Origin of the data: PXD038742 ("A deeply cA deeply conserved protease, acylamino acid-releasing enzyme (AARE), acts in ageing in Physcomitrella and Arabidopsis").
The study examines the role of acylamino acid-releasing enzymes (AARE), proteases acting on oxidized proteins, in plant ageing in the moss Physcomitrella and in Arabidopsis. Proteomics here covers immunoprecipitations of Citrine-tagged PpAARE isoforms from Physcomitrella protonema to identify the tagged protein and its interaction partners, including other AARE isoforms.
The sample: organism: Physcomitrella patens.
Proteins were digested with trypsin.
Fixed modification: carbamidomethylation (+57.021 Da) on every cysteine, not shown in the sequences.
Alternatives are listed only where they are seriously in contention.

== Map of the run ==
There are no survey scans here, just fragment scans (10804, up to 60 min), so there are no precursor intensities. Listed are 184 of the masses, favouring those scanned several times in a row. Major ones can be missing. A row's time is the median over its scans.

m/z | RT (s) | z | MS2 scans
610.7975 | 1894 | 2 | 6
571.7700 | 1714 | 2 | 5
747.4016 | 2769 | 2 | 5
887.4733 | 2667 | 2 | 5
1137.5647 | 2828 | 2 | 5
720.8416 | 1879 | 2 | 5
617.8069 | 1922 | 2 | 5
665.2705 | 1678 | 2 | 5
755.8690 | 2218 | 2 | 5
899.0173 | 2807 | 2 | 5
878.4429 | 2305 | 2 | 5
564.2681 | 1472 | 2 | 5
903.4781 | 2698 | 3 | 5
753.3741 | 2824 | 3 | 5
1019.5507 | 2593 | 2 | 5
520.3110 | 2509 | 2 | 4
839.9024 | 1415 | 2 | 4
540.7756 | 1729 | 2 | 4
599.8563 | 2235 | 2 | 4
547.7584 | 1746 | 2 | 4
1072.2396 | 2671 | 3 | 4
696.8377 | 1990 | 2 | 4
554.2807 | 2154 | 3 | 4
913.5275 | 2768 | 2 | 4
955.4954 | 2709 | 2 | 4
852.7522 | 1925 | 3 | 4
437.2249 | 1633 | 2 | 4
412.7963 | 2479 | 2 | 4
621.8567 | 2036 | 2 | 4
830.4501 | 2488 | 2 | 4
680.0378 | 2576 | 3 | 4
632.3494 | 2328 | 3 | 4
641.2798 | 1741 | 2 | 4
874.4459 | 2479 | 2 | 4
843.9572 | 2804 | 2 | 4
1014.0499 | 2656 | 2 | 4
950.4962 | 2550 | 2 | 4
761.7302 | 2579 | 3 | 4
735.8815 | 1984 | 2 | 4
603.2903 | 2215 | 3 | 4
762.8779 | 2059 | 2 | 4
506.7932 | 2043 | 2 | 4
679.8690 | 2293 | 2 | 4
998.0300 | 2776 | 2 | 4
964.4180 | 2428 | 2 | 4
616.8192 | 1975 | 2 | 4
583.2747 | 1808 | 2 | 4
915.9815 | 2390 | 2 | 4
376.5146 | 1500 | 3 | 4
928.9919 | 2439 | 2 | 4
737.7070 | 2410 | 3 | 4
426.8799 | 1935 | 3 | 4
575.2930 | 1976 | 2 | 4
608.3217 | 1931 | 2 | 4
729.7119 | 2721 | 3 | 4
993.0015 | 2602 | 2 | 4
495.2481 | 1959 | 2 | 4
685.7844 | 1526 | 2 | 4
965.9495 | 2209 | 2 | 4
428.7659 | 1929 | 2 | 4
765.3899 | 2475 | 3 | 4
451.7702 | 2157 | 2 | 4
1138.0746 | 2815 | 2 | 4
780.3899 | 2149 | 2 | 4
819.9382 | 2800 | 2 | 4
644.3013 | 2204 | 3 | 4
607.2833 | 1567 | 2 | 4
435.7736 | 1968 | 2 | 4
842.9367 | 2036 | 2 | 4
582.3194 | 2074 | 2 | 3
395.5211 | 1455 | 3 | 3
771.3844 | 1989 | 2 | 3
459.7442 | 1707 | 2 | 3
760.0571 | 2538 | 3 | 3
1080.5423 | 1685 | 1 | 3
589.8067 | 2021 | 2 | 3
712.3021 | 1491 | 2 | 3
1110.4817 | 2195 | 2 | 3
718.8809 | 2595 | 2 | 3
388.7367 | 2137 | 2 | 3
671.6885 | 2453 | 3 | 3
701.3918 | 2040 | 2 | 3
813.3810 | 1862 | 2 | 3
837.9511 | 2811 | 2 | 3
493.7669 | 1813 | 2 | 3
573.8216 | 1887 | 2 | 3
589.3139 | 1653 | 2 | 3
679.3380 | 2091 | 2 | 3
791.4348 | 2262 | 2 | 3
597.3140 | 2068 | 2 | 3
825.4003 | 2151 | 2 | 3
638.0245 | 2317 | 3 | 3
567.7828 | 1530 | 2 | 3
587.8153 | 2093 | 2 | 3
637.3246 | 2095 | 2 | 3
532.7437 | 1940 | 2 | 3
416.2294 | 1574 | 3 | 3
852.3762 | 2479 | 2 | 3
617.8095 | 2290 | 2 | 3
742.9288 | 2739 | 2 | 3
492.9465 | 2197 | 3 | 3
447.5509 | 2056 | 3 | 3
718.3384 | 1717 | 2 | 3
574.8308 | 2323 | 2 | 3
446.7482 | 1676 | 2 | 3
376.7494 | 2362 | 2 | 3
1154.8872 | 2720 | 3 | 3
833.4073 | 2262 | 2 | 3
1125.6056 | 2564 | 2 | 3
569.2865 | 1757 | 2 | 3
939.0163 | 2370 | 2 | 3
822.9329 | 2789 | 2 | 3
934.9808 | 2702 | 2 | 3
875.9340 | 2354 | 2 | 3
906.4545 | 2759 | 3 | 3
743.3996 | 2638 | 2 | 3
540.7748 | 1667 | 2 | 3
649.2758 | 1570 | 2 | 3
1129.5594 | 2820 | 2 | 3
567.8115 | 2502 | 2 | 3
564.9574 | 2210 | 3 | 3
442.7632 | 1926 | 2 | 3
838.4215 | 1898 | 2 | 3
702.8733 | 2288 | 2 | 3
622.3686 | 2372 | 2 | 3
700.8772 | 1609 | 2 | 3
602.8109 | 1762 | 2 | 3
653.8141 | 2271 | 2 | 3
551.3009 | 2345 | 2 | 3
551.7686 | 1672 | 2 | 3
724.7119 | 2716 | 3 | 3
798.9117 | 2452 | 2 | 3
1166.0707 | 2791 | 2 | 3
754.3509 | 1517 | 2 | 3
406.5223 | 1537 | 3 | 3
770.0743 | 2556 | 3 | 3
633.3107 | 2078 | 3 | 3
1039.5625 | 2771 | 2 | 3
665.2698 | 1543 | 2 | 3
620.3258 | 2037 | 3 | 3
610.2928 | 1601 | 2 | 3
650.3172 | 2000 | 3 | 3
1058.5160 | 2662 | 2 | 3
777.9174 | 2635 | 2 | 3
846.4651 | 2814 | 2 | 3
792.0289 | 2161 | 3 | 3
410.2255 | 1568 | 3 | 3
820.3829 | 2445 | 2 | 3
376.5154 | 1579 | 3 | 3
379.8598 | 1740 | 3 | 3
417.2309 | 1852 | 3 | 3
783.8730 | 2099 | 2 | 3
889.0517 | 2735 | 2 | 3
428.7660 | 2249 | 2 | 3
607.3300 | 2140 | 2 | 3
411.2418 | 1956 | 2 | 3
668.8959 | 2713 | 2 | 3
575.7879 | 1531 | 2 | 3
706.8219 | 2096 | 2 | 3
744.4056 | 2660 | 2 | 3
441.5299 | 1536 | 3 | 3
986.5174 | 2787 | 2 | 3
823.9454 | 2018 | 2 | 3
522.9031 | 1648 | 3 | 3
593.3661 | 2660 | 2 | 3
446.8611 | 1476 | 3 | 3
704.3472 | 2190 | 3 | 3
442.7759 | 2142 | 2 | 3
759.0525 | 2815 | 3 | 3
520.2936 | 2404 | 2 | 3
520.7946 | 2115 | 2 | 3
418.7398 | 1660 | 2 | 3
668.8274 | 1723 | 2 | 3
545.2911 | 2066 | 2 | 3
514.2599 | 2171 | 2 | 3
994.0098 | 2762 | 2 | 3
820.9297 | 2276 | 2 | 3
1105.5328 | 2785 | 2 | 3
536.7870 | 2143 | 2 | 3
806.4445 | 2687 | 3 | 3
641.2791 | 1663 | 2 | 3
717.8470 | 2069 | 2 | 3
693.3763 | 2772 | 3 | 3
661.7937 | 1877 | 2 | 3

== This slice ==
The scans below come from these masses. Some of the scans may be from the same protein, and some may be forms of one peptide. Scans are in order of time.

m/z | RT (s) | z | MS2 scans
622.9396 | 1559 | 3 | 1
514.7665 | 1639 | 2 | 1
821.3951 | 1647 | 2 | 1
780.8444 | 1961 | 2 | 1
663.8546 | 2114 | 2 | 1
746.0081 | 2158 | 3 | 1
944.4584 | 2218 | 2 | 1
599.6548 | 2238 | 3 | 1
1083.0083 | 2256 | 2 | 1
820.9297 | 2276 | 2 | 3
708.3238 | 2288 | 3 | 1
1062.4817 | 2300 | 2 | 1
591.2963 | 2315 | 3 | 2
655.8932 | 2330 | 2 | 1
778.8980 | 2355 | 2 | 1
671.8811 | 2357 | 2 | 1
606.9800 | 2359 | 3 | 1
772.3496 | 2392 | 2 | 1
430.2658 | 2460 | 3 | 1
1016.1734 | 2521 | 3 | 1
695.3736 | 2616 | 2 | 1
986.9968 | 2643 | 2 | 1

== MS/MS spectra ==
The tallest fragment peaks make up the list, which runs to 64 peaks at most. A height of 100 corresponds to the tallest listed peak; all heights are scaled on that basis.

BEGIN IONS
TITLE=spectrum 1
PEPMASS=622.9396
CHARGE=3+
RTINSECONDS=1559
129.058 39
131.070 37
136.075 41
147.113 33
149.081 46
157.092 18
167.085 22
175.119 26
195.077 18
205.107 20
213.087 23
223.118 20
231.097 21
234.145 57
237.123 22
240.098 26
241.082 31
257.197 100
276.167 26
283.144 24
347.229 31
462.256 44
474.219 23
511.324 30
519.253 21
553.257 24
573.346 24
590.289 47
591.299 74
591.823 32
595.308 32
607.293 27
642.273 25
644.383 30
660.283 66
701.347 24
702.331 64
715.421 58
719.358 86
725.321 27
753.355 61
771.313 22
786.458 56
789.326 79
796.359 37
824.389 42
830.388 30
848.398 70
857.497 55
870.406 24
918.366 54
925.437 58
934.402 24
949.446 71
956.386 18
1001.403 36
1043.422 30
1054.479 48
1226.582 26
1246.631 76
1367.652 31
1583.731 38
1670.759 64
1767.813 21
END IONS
Peak identities:
147.113 y1 +K
234.145 y2 +S
347.229 y3 +L
462.256 y4 +D
591.299 y5 +E
719.358 y6 +Q
848.398 y7 +E
949.446 y8 +T
474.219 b4
660.283 b6 +GE
789.326 b7 +E
918.366 b8 +E
223.118 y4-NH3++
701.347 y6-H2O
702.331 y6-NH3
830.388 y7-H2O
642.273 b6-H2O
771.313 b7-H2O
1001.403 b9-H2O
Proposed peptide: KTEDGEEETEQEDLSK
Conf.: secure
Looks chimeric with: TPSSEGGAKETAYANETR, 3+, precursor 623.62. Ions: y1 175.119, y2 276.167, y4 519.253, y5 590.289, y6 753.355, y7 824.389, y8 925.437, y9 1054.479, y13 1367.652, y15 1583.731, y16 1670.759, y17 1767.813

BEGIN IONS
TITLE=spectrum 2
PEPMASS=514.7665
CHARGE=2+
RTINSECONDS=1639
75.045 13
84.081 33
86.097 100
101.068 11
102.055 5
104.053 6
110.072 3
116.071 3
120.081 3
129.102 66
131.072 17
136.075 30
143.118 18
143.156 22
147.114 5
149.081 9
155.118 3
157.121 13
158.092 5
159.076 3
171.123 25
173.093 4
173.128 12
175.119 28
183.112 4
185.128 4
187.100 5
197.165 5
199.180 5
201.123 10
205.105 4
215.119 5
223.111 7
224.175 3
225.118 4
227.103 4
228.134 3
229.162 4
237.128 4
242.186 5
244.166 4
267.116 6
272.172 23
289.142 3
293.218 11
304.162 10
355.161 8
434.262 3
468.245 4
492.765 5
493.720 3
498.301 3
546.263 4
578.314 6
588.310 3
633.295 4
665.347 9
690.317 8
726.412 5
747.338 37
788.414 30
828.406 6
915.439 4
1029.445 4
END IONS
Peak identities:
147.114 y1 +K
434.262 y4 +TSV
578.314 y6 +SG
665.347 y7 +S
828.406 y8 +Y
915.439 y9 +S
201.123 b2 +LS
129.102 y1-H2O
183.112 b2-H2O
173.128 a2
84.081 imm(K-NH3)
86.097 imm(L/I)
136.075 imm(Y)
Proposed peptide: LSYSSGTSVK
Conf.: secure

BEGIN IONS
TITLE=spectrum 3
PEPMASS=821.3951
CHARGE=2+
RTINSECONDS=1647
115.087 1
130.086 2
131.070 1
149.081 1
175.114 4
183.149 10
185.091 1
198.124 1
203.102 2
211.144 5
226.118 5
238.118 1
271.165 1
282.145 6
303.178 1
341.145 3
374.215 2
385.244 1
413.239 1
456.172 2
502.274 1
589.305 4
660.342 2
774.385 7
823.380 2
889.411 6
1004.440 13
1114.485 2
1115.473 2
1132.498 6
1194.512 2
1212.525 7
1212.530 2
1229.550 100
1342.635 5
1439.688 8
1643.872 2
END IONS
Peak identities:
303.178 y2 +QR
374.215 y3 +A
502.274 y4 +Q
589.305 y5 +S
660.342 y6 +A
774.385 y7 +N
889.411 y8 +D
1004.440 y9 +D
1132.498 y10 +Q
1229.550 y11 +P
1342.635 y12 +L
1439.688 y13 +P
203.102 b2 +TT
413.239 b4 +PL
1114.485 y10-H2O
1115.473 y10-NH3
1212.525 y11-NH3
185.091 b2-H2O
282.145 b3-H2O
385.244 a4
183.149 internal PL-CO
198.124 internal PQ-CO
211.144 internal PL
226.118 internal PQ
341.145 internal PQD
456.172 internal PQDD
Proposed peptide: TTPLPQDDNASQAQR
Conf.: secure

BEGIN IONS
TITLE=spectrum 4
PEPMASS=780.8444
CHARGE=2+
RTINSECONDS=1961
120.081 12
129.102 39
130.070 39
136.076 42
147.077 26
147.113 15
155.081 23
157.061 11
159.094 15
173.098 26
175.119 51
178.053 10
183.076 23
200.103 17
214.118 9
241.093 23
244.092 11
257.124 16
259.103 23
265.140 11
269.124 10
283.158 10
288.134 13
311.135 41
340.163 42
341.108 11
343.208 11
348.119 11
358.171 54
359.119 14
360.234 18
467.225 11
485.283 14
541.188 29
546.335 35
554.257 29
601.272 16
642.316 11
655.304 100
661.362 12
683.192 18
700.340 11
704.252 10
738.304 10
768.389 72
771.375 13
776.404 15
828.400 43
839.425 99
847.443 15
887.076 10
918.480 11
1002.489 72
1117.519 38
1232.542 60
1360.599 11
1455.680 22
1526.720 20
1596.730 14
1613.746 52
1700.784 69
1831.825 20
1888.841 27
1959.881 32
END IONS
Peak identities:
175.119 y1 +R
467.225 y3 +YE
554.257 y4 +S
655.304 y5 +T
768.389 y6 +I
839.425 y7 +A
1002.489 y8 +Y
1117.519 y9 +D
1232.542 y10 +D
1360.599 y11 +Q
183.076 b2-H2O
311.135 b3-H2O
541.188 b5-H2O
704.252 b6-H2O
200.103 internal AQ
244.092 internal QD
359.119 internal QDD
136.076 imm(Y)
Proposed peptide: EAQDDYAITSYER
Conf.: secure

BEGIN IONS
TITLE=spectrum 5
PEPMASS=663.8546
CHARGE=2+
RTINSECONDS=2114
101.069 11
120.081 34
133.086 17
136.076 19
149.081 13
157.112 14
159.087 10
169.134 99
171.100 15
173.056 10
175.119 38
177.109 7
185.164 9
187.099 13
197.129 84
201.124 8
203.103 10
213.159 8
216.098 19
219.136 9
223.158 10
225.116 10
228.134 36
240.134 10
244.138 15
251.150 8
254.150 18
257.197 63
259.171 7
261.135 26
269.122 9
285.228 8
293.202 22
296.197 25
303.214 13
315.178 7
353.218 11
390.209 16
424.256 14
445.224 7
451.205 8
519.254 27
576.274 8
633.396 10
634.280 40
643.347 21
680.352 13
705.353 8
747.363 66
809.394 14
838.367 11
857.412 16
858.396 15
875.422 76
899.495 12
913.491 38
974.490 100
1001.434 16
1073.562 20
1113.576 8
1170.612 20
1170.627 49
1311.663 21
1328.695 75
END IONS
Peak identities:
175.119 y1 +R
390.209 y4 +SAG
519.254 y5 +E
634.280 y6 +D
747.363 y7 +L
875.422 y8 +Q
974.490 y9 +V
1073.562 y10 +V
1170.612 y11 +P
254.150 b3 +GVP
353.218 b4 +V
857.412 y8-H2O
858.396 y8-NH3
216.098 internal SAG
296.197 internal VPV
424.256 internal PVVQ
Proposed peptide: GVPVVQLDESAGR
Conf.: secure

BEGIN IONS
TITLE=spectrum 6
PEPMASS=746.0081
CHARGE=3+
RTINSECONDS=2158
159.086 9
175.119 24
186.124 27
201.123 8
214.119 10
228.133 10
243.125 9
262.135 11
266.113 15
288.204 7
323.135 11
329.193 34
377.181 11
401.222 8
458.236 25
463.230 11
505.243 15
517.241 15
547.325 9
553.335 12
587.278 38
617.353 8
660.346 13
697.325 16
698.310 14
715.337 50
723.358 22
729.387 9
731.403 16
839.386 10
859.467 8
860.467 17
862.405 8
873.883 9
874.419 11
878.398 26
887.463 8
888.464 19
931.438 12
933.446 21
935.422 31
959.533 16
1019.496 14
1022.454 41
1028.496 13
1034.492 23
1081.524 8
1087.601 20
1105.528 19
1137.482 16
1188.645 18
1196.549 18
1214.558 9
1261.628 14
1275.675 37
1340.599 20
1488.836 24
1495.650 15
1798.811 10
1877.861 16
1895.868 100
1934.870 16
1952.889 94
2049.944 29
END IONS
Peak identities:
175.119 y1 +R
329.193 y3 +GP
458.236 y4 +E
587.278 y5 +E
715.337 y6 +Q
878.398 y7 +Y
935.422 y8 +G
1022.454 y9 +S
1137.482 y10 +D
1495.650 y14
1798.811 y16 +FR
1895.868 y17 +P
1952.889 y18 +G
2049.944 y19 +P
1214.558 b12
697.325 y6-H2O
698.310 y6-NH3
1877.861 y17-H2O
1934.870 y18-H2O
266.113 b3-H2O
323.135 b4-H2O
723.358 b7-H2O
1081.524 b11-H2O
1196.549 b12-H2O
1340.599 b14-H2O
Proposed peptide: EGPGPFRPGGFDSGYQEEGPR
Conf.: secure

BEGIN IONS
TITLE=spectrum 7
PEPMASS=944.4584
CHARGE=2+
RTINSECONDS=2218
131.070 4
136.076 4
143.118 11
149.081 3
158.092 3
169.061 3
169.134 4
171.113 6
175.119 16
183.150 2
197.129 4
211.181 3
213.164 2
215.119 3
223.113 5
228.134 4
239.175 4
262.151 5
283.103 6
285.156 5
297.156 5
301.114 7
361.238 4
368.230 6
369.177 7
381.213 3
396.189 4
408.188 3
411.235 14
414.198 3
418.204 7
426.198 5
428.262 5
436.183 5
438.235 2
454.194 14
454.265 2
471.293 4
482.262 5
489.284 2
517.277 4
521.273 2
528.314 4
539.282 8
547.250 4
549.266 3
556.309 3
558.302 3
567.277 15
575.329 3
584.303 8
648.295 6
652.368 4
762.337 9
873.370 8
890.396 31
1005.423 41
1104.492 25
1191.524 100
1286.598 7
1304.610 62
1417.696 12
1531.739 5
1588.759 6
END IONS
Peak identities:
175.119 y1 +R
418.204 y3 +NE
547.250 y4 +E
648.295 y5 +T
762.337 y6 +N
890.396 y7 +Q
1005.423 y8 +D
1104.492 y9 +V
1191.524 y10 +S
1304.610 y11 +L
1417.696 y12 +L
1531.739 y13 +N
1588.759 y14 +G
171.113 b2 +GI
584.303 b6
158.092 y1-NH3
873.370 y7-NH3
1286.598 y11-H2O
454.194 b5-NH3
567.277 b6-NH3
143.118 a2
556.309 a6
228.134 internal NL
283.103 internal EGN-H2O
285.156 internal GNL
301.114 internal EGN
414.198 internal IEGN
Proposed peptide: GIEGNLLSVDQNTENER
Conf.: secure

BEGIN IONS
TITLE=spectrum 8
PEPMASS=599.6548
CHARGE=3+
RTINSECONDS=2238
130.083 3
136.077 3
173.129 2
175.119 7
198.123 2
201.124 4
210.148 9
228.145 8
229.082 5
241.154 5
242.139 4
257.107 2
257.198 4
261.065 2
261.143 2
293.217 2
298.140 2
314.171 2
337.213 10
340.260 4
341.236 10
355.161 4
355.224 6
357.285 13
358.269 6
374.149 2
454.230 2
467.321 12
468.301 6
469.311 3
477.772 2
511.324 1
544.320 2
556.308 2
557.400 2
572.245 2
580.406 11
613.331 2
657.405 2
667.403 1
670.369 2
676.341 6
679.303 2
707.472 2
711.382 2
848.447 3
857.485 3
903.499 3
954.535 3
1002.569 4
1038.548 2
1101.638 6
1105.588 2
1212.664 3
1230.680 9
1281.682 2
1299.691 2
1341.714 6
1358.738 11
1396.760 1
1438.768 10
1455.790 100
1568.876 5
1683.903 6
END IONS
Peak identities:
175.119 y1 +R
676.341 y5
903.499 y7 +VK
1002.569 y8 +V
1101.638 y9 +V
1230.680 y10 +E
1358.738 y11 +Q
1455.790 y12 +P
1568.876 y13 +L
1683.903 y14 +D
229.082 b2 +(ac)-AD
1212.664 y10-H2O
1341.714 y11-NH3
1438.768 y12-NH3
314.171 a3
355.161 internal PQE
454.230 internal DLPQ
Proposed peptide: (ac)-ADLPQEVVVKEESRR
Conf.: secure

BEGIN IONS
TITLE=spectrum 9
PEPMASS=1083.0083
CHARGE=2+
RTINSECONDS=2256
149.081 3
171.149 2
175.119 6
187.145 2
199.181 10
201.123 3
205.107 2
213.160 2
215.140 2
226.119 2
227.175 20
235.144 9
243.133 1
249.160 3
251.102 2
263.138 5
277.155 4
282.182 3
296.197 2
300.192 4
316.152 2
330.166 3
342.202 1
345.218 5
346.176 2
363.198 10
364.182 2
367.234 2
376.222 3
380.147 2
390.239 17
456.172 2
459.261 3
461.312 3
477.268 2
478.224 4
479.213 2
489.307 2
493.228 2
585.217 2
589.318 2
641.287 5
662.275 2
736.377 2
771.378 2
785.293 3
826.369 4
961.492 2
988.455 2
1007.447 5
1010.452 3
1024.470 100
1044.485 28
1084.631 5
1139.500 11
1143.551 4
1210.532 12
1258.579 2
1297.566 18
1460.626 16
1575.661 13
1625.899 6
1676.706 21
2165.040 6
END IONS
Peak identities:
175.119 y1 +R
363.198 y3 +ST
478.224 y4 +D
641.287 y5 +Y
826.369 y7 +GQ
1024.470 y9 +PT
1139.500 y10 +D
1210.532 y11 +A
1297.566 y12 +S
1460.626 y13 +Y
1575.661 y14 +D
1676.706 y15 +T
227.175 b2 +IL
390.239 b3 +Y
489.307 b4 +V
346.176 y3-NH3
1007.447 y9-NH3
199.181 a2
461.312 a4
201.123 internal VT
235.144 internal YV-CO
249.160 internal LY-CO
251.102 internal YS
263.138 internal YV
277.155 internal LY
316.152 internal VTD
376.222 internal LYV
380.147 internal TDY
477.268 internal LYVT
479.213 internal YVTD
662.275 internal PTGQYD
Proposed peptide: ILYVTDYSADPTGQYDSTR
Conf.: secure

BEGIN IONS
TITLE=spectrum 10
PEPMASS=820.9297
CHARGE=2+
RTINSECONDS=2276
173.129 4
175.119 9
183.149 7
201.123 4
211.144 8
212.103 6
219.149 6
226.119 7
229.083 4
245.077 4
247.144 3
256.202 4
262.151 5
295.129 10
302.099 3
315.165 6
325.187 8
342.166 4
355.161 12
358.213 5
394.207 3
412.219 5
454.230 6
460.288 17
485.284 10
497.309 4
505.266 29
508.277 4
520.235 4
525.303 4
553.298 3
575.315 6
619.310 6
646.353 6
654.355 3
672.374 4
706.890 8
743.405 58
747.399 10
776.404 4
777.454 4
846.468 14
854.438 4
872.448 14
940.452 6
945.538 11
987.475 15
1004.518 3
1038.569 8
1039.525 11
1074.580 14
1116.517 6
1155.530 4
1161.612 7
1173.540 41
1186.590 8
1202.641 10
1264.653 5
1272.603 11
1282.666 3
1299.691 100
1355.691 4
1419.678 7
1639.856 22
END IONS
Against scan 8, the neutral mass is about 156.10 Da lighter. Shared peaks include scan 8's b2 and y1. Moved by the same mass: scan 8's y5 to 520.235 (y4 here), y7 to 747.399 (y6 here), y8 to 846.468 (y7 here), y9 to 945.538 (y8 here), y10 to 1074.580 (y9 here).
Peak identities:
175.119 y1 +R
262.151 y2 +S
520.235 y4 +EE
747.399 y6 +VK
846.468 y7 +V
945.538 y8 +V
1074.580 y9 +E
1202.641 y10 +Q
1299.691 y11 +P
706.890 y12++ +L
229.083 b2 +(ac)-AD
342.166 b3 +L
1282.666 y11-NH3
355.161 internal PQE
454.230 internal DLPQ
553.298 internal PQEVV
Proposed peptide: (ac)-ADLPQEVVVKEESR
Conf.: secure

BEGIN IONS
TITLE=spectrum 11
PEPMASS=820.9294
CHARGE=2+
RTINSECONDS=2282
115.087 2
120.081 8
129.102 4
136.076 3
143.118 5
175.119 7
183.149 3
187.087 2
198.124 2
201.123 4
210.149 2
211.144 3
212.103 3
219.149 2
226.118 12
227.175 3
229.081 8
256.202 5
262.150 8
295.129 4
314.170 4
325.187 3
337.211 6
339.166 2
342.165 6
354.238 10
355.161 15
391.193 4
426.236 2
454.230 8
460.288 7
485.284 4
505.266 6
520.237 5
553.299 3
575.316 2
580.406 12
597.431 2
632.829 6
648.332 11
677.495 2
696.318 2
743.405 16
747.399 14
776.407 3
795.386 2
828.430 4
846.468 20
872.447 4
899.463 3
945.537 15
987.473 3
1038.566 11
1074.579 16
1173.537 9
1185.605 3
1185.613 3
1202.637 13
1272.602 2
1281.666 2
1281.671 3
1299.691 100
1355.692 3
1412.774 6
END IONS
The same precursor as scan 10 and at about the same time. Shared peaks include that scan's y2, y4, y6, y7, y8, y9, y10 and y11.
Peak identities:
175.119 y1 +R
262.150 y2 +S
391.193 y3 +E
520.237 y4 +E
648.332 y5 +K
747.399 y6 +V
846.468 y7 +V
945.537 y8 +V
1074.579 y9 +E
1202.637 y10 +Q
1299.691 y11 +P
1412.774 y12 +L
229.081 b2 +(ac)-AD
342.165 b3 +L
696.318 b6 +PQE
795.386 b7 +V
1185.613 y10-NH3
1281.671 y11-H2O
314.170 a3
183.149 internal LP-CO
198.124 internal PQ-CO
211.144 internal LP
226.118 internal PQ
355.161 internal PQE
454.230 internal DLPQ
553.299 internal PQEVV
Proposed peptide: (ac)-ADLPQEVVVKEESR
Conf.: secure

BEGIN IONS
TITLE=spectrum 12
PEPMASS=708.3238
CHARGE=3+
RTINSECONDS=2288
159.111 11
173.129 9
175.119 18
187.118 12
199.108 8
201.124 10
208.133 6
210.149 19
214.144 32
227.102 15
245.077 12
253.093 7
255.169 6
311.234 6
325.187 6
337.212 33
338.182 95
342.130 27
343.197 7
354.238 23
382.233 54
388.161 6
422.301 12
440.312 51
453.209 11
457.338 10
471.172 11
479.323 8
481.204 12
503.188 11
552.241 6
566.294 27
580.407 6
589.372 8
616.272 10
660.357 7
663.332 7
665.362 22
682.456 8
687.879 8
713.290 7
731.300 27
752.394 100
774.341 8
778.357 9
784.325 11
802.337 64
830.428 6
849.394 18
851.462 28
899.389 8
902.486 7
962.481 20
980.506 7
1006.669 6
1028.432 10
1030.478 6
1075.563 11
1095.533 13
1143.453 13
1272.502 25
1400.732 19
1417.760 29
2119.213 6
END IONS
Peak identities:
175.119 y1 +R
338.182 y2 +Y
453.209 y3 +D
566.294 y4 +I
665.362 y5 +V
752.394 y6 +S
851.462 y7 +V
980.506 y8 +E
1095.533 y9 +D
388.161 b3 +SYH
503.188 b4 +D
616.272 b5 +L
731.300 b6 +D
802.337 b7 +A
899.389 b8 +P
1028.432 b9 +E
1143.453 b10 +D
1272.502 b11 +E
713.290 b6-H2O
784.325 b7-H2O
774.341 a7
199.108 internal PE-CO
227.102 internal PE
245.077 internal ED
253.093 internal HD
342.130 internal PED
471.172 internal PEDE
481.204 internal HDLD
Proposed peptide: SYHDLDAPEDEVSVIDYR
Conf.: secure

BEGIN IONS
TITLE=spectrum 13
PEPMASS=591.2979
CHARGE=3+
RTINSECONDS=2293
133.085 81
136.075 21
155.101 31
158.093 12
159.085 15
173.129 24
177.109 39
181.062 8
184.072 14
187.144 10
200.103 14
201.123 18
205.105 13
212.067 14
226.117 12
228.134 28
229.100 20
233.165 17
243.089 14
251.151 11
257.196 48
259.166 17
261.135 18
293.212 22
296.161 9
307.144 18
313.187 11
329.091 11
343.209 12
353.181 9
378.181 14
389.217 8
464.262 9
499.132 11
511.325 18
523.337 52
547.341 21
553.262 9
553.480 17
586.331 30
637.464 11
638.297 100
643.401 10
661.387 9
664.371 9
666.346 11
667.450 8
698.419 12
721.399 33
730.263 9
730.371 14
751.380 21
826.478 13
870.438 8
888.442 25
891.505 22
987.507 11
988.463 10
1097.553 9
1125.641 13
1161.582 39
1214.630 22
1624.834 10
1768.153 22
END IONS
Peak identities:
307.144 y2 +CK
378.181 y3 +A
638.297 y5 +PY
751.380 y6 +I
888.442 y7 +H
987.507 y8 +V
1214.630 y10 +VQ
664.371 y11++ +I
212.067 b2-NH3
464.262 internal VQVH
136.075 imm(Y)
Proposed peptide: NNTDIVQVHIPYACK
Conf.: secure

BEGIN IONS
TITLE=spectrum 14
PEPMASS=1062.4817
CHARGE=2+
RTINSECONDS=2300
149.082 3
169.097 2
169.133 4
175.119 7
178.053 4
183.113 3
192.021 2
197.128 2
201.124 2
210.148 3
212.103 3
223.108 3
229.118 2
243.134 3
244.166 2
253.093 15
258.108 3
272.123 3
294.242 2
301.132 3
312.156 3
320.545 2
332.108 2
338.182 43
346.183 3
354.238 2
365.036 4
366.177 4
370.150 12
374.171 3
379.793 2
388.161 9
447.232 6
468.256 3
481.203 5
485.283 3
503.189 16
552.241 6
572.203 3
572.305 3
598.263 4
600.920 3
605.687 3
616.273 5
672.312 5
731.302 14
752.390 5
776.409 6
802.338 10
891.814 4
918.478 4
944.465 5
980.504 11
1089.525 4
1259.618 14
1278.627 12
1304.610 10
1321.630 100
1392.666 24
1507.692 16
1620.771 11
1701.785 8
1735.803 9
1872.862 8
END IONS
Peak identities:
175.119 y1 +R
338.182 y2 +Y
752.390 y6
980.504 y8 +EV
1321.630 y11 +PED
1392.666 y12 +A
1507.692 y13 +D
1620.771 y14 +L
1735.803 y15 +D
1872.862 y16 +H
388.161 b3 +SYH
503.189 b4 +D
616.273 b5 +L
731.302 b6 +D
802.338 b7 +A
1304.610 y11-NH3
370.150 b3-H2O
598.263 b5-H2O
223.108 a2
169.097 internal AP
201.124 internal DL-CO
229.118 internal DL
253.093 internal HD
301.132 internal YH
366.177 internal HDL
481.203 internal HDLD
Proposed peptide: SYHDLDAPEDEVSVIDYR selected as M+1
Conf.: secure

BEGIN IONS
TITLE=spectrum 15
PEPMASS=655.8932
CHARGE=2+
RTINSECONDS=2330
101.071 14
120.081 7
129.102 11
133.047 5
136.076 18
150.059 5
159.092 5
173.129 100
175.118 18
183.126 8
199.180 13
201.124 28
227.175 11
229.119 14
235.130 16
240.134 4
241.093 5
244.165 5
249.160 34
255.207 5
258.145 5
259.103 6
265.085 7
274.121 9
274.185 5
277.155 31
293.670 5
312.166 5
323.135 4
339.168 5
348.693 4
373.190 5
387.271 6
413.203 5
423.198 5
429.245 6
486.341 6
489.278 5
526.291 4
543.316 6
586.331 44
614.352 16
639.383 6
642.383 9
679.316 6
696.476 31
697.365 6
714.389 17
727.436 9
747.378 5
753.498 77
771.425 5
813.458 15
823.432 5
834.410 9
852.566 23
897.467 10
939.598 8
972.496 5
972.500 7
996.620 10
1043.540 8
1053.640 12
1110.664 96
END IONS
Peak identities:
175.118 y1 +R
274.185 y2 +V
387.271 y3 +I
486.341 y4 +V
696.476 y6 +PI
753.498 y7 +G
852.566 y8 +V
939.598 y9 +S
996.620 y10 +G
1053.640 y11 +G
1110.664 y12 +G
201.124 b2 +TV
258.145 b3 +G
240.134 b3-H2O
173.129 a2
259.103 internal GGGS
Proposed peptide: TVGGGSVGPIVIVR
Conf.: secure

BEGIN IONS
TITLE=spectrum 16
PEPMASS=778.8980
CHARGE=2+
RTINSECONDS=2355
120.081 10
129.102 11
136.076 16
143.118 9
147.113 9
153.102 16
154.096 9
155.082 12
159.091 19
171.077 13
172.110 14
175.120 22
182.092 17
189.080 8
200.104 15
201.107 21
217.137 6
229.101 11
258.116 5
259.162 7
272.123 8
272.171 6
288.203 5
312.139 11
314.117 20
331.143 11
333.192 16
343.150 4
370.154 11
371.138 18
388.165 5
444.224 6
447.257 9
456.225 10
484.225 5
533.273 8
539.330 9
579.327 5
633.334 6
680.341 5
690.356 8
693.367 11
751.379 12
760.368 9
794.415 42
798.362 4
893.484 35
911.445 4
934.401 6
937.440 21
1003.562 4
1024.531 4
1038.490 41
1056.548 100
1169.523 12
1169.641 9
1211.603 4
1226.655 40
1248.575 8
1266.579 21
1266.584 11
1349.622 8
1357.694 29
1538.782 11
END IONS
Peak identities:
175.120 y1 +R
288.203 y2 +L
579.327 y4 +YQ
693.367 y5 +N
794.415 y6 +T
893.484 y7 +V
1056.548 y8 +Y
1169.641 y9 +I
1226.655 y10 +G
1357.694 y11 +M
200.104 b2 +QA
331.143 b3 +M
388.165 b4 +G
182.092 b2-H2O
314.117 b3-NH3
370.154 b4-H2O
371.138 b4-NH3
484.225 b5-NH3
172.110 a2
136.076 imm(Y)
Proposed peptide: QAMGIYVTNYQLR
Conf.: secure

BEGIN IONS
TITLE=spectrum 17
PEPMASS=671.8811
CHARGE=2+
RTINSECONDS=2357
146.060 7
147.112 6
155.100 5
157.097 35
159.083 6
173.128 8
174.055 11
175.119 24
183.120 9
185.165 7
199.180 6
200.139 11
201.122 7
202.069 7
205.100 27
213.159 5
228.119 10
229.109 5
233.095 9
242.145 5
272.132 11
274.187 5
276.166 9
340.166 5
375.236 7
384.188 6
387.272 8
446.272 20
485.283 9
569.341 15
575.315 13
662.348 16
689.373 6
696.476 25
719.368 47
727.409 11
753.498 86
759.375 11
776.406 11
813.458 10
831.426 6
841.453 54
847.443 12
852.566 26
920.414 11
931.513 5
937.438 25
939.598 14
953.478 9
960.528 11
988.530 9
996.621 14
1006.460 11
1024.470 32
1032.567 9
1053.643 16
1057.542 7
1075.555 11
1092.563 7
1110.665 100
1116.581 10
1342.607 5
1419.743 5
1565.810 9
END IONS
Peak identities:
175.119 y1 +R
274.187 y2 +V
387.272 y3 +I
696.476 y6 +PIV
753.498 y7 +G
852.566 y8 +V
939.598 y9 +S
996.621 y10 +G
1053.643 y11 +G
1110.665 y12 +G
233.095 b2 +TM
205.100 a2
Proposed peptide: TMGGGSVGPIVIVR
Conf.: secure

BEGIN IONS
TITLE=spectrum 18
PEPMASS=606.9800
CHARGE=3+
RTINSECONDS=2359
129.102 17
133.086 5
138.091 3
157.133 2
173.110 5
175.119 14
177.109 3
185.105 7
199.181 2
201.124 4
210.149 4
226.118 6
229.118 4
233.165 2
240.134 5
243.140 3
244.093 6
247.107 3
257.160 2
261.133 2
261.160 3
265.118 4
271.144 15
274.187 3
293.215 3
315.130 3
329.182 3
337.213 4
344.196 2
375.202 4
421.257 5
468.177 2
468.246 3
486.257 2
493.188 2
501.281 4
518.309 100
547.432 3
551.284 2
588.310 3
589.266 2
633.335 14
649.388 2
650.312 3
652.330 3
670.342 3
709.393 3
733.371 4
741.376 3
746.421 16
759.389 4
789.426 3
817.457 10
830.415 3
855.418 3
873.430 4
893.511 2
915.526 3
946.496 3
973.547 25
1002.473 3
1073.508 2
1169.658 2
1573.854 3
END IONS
Peak identities:
175.119 y1 +R
274.187 y2 +V
421.257 y3 +F
518.309 y4 +P
633.335 y5 +D
746.421 y6 +L
817.457 y7 +A
946.496 y8 +E
486.257 b4
759.389 b7 +TTA
873.430 b8 +N
1002.473 b9 +E
1073.508 b10 +A
257.160 y2-NH3
501.281 y4-NH3
240.134 b2-H2O
468.246 b4-H2O
670.342 b6-H2O
741.376 b7-H2O
855.418 b8-H2O
201.124 internal LD-CO
229.118 internal LD
244.093 internal NE
315.130 internal ANE
344.196 internal PFV
Proposed peptide: EKLDTTANEALDPFVR
Conf.: secure

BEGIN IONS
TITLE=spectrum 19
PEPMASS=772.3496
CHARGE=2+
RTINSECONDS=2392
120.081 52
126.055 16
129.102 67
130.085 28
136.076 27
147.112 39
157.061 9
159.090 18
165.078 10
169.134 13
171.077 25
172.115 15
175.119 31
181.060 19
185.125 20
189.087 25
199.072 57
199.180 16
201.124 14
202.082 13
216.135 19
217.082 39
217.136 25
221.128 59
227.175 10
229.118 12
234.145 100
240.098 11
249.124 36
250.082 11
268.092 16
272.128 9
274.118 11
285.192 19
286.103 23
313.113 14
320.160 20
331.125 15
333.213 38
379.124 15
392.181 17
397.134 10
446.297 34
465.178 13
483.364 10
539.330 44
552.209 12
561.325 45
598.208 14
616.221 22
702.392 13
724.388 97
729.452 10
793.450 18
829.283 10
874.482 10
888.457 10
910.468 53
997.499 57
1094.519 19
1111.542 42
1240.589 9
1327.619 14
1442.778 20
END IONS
Peak identities:
147.112 y1 +K
234.145 y2 +S
333.213 y3 +V
446.297 y4 +L
561.325 y5 +D
724.388 y6 +Y
910.468 y7 +W
997.499 y8 +S
1111.542 y9 +N
1240.589 y10 +E
1327.619 y11 +S
217.082 b2 +ES
129.102 y1-H2O
130.085 y1-NH3
216.135 y2-H2O
1094.519 y9-NH3
199.072 b2-H2O
286.103 b3-H2O
616.221 b6-H2O
189.087 a2
201.124 internal DL-CO
202.082 internal NS
229.118 internal DL
274.118 internal SW
313.113 internal SEN-H2O
331.125 internal SEN
392.181 internal YDL
465.178 internal WYD
552.209 internal SWYD
136.076 imm(Y)
159.090 imm(W)
Proposed peptide: ESSENSWYDLVSK
Conf.: secure

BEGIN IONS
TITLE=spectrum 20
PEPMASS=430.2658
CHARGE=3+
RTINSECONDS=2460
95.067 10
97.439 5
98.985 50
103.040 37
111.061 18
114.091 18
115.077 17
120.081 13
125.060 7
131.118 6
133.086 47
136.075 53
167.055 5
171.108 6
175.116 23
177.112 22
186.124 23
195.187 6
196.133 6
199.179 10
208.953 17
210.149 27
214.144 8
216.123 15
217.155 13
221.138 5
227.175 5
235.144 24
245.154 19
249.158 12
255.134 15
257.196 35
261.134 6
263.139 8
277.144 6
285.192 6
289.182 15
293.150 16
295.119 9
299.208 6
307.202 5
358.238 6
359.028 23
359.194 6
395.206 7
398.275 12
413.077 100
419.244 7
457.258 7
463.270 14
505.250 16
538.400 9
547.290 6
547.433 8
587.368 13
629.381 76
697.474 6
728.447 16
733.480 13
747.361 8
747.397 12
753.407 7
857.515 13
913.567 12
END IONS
Peak identities:
419.244 y3 +MLR
629.381 y5 +PI
728.447 y6 +V
913.567 y8 +GK
263.139 b2 +VY
235.144 a2
285.192 internal GKV
299.208 internal IGK
398.275 internal IGKV
136.075 imm(Y)
Proposed peptide: VYIGKVPIMLR
Conf.: secure

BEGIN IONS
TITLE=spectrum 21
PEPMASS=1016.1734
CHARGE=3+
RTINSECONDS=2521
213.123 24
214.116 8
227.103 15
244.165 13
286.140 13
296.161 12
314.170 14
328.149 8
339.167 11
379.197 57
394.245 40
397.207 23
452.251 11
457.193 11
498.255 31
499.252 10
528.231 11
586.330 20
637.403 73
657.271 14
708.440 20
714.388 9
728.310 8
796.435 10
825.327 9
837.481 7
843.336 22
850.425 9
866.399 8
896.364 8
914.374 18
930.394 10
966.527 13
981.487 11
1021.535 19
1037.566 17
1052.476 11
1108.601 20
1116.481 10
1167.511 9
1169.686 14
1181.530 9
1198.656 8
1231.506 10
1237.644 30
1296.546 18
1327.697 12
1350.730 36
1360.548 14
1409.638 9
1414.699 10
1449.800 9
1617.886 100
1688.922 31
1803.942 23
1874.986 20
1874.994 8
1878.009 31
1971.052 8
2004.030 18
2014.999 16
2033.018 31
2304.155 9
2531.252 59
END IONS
Peak identities: -
Proposed peptide: no peptide assigned

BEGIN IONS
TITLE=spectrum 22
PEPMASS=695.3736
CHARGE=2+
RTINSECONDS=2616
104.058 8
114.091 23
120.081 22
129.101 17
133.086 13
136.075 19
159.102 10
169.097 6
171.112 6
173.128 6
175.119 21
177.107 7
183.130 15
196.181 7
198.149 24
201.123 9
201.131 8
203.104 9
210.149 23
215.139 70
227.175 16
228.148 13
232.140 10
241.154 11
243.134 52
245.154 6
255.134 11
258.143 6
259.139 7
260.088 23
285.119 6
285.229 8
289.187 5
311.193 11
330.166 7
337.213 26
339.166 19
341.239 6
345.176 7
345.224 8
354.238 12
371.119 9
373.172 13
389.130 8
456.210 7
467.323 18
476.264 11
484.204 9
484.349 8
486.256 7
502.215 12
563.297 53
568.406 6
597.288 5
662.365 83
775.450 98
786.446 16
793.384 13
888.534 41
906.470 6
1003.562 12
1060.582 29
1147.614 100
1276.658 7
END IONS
Peak identities:
175.119 y1 +R
232.140 y2 +G
345.224 y3 +L
476.264 y4 +M
563.297 y5 +S
662.365 y6 +V
775.450 y7 +I
888.534 y8 +I
1003.562 y9 +D
1060.582 y10 +G
1147.614 y11 +S
1276.658 y12 +E
243.134 b2 +LE
330.166 b3 +S
502.215 b5 +GD
484.204 b5-H2O
597.288 b6-H2O
215.139 a2
171.112 internal LG
227.175 internal II
260.088 internal SGD
373.172 internal SGDI
389.130 internal ESGD
Proposed peptide: LESGDIIVSMLGR
Conf.: secure

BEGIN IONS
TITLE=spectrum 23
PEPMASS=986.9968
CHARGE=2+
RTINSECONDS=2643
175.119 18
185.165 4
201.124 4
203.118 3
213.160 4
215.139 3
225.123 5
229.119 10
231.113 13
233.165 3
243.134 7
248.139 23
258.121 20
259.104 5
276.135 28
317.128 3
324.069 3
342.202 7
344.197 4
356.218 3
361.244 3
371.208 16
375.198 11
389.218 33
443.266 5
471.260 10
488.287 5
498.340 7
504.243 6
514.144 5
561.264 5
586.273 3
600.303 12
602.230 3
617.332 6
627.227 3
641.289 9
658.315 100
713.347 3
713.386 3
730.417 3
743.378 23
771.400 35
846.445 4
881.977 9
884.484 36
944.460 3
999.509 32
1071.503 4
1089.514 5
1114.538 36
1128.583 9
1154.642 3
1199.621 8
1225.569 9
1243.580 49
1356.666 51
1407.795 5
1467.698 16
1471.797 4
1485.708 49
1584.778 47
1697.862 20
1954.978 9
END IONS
Peak identities:
175.119 y1 +R
375.198 y3 +AE
504.243 y4 +E
561.264 y5 +G
658.315 y6 +P
771.400 y7 +L
884.484 y8 +I
999.509 y9 +D
1114.538 y10 +D
1243.580 y11 +E
1356.666 y12 +L
1485.708 y13 +E
1584.778 y14 +V
1697.862 y15 +I
276.135 b2 +QF
389.218 b3 +I
488.287 b4 +V
617.332 b5 +E
730.417 b6 +L
1089.514 b9 +EDD
641.289 y6-NH3
1225.569 y11-H2O
1467.698 y13-H2O
258.121 b2-H2O
371.208 b3-H2O
471.260 b4-NH3
600.303 b5-NH3
713.386 b6-NH3
1071.503 b9-H2O
248.139 a2
185.165 internal IV-CO
201.124 internal VE-CO
213.160 internal IV
215.139 internal EL-CO
225.123 internal EL-H2O
229.119 internal VE
243.134 internal EL
342.202 internal IVE
Proposed peptide: QFIVELEDDILPGEAER
Conf.: secure

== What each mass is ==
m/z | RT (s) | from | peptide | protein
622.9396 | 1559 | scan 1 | KTEDGEEETEQEDLSK | DNA-directed RNA polymerase subunit beta (A9SJE5)
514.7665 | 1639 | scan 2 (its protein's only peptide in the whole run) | LSYSSGTSVK | Phytochrome (A9SLL8) (rests on one peptide)
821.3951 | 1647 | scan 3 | TTPLPQDDNASQAQR | DNA-directed RNA polymerase subunit beta (A9SJE5)
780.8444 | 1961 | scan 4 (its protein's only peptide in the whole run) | EAQDDYAITSYER | acetyl-CoA C-acetyltransferase (A0A2K1KCV5) (rests on one peptide)
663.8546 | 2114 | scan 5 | GVPVVQLDESAGR | Uncharacterized protein (A0A7I4FAT0)
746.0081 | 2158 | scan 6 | EGPGPFRPGGFDSGYQEEGPR | a variant or close relative of C2H2-type domain-containing protein (A0A2K1J856)
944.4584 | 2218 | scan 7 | GIEGNLLSVDQNTENER | C2H2-type domain-containing protein (A0A2K1J856)
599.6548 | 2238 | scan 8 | (ac)-ADLPQEVVVKEESRR | C2H2-type domain-containing protein (A0A2K1J856)
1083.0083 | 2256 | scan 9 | ILYVTDYSADPTGQYDSTR | Uncharacterized protein (A0A7I4FAT0)
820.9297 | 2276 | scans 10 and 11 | (ac)-ADLPQEVVVKEESR | C2H2-type domain-containing protein (A0A2K1J856)
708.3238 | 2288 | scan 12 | SYHDLDAPEDEVSVIDYR | C2H2-type domain-containing protein (A0A2K1J856)
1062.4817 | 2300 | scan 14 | SYHDLDAPEDEVSVIDYR selected as M+1 | C2H2-type domain-containing protein (A0A2K1J856)
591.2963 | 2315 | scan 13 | NNTDIVQVHIPYACK | DNA-directed RNA polymerase subunit beta (A9SJE5)
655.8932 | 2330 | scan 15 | TVGGGSVGPIVIVR | C2H2-type domain-containing protein (A0A2K1J856)
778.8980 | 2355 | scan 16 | QAMGIYVTNYQLR | DNA-directed RNA polymerase subunit beta (A9SJE5)
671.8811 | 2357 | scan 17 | TMGGGSVGPIVIVR | a variant or close relative of C2H2-type domain-containing protein (A0A2K1J856)
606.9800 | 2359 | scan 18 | EKLDTTANEALDPFVR | C2H2-type domain-containing protein (A0A2K1J856)
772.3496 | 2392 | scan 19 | ESSENSWYDLVSK | DNA-directed RNA polymerase subunit beta (A9SJE5)
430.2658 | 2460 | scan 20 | VYIGKVPIMLR | DNA-directed RNA polymerase subunit beta (A9SJE5)
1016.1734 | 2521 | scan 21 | unknown | -
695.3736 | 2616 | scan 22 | LESGDIIVSMLGR | a variant or close relative of C2H2-type domain-containing protein (A0A2K1J856)
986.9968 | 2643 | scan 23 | QFIVELEDDILPGEAER | C2H2-type domain-containing protein (A0A2K1J856)

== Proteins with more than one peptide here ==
- Scans 1, 3, 13, 16, 19 and 20: 6 peptides of DNA-directed RNA polymerase subunit beta (LOC112279095, A9SJE5, Physcomitrium patens). These scans cover residues 131-157, 643-655, 731-743, 870-884 and 1139-1153 of its 1185 residues.
- Scans 5 and 9: 2 peptides of Uncharacterized protein (LOC112283582, A0A7I4FAT0, Physcomitrium patens). These scans cover residues 160-178 and 487-499 of its 618 residues.
- Scans 6, 7, 8, 10, 11, 12, 14, 15, 17, 18, 22 and 23: 10 peptides of C2H2-type domain-containing protein (LOC112293593, A0A2K1J856, Physcomitrium patens) or of its close relatives.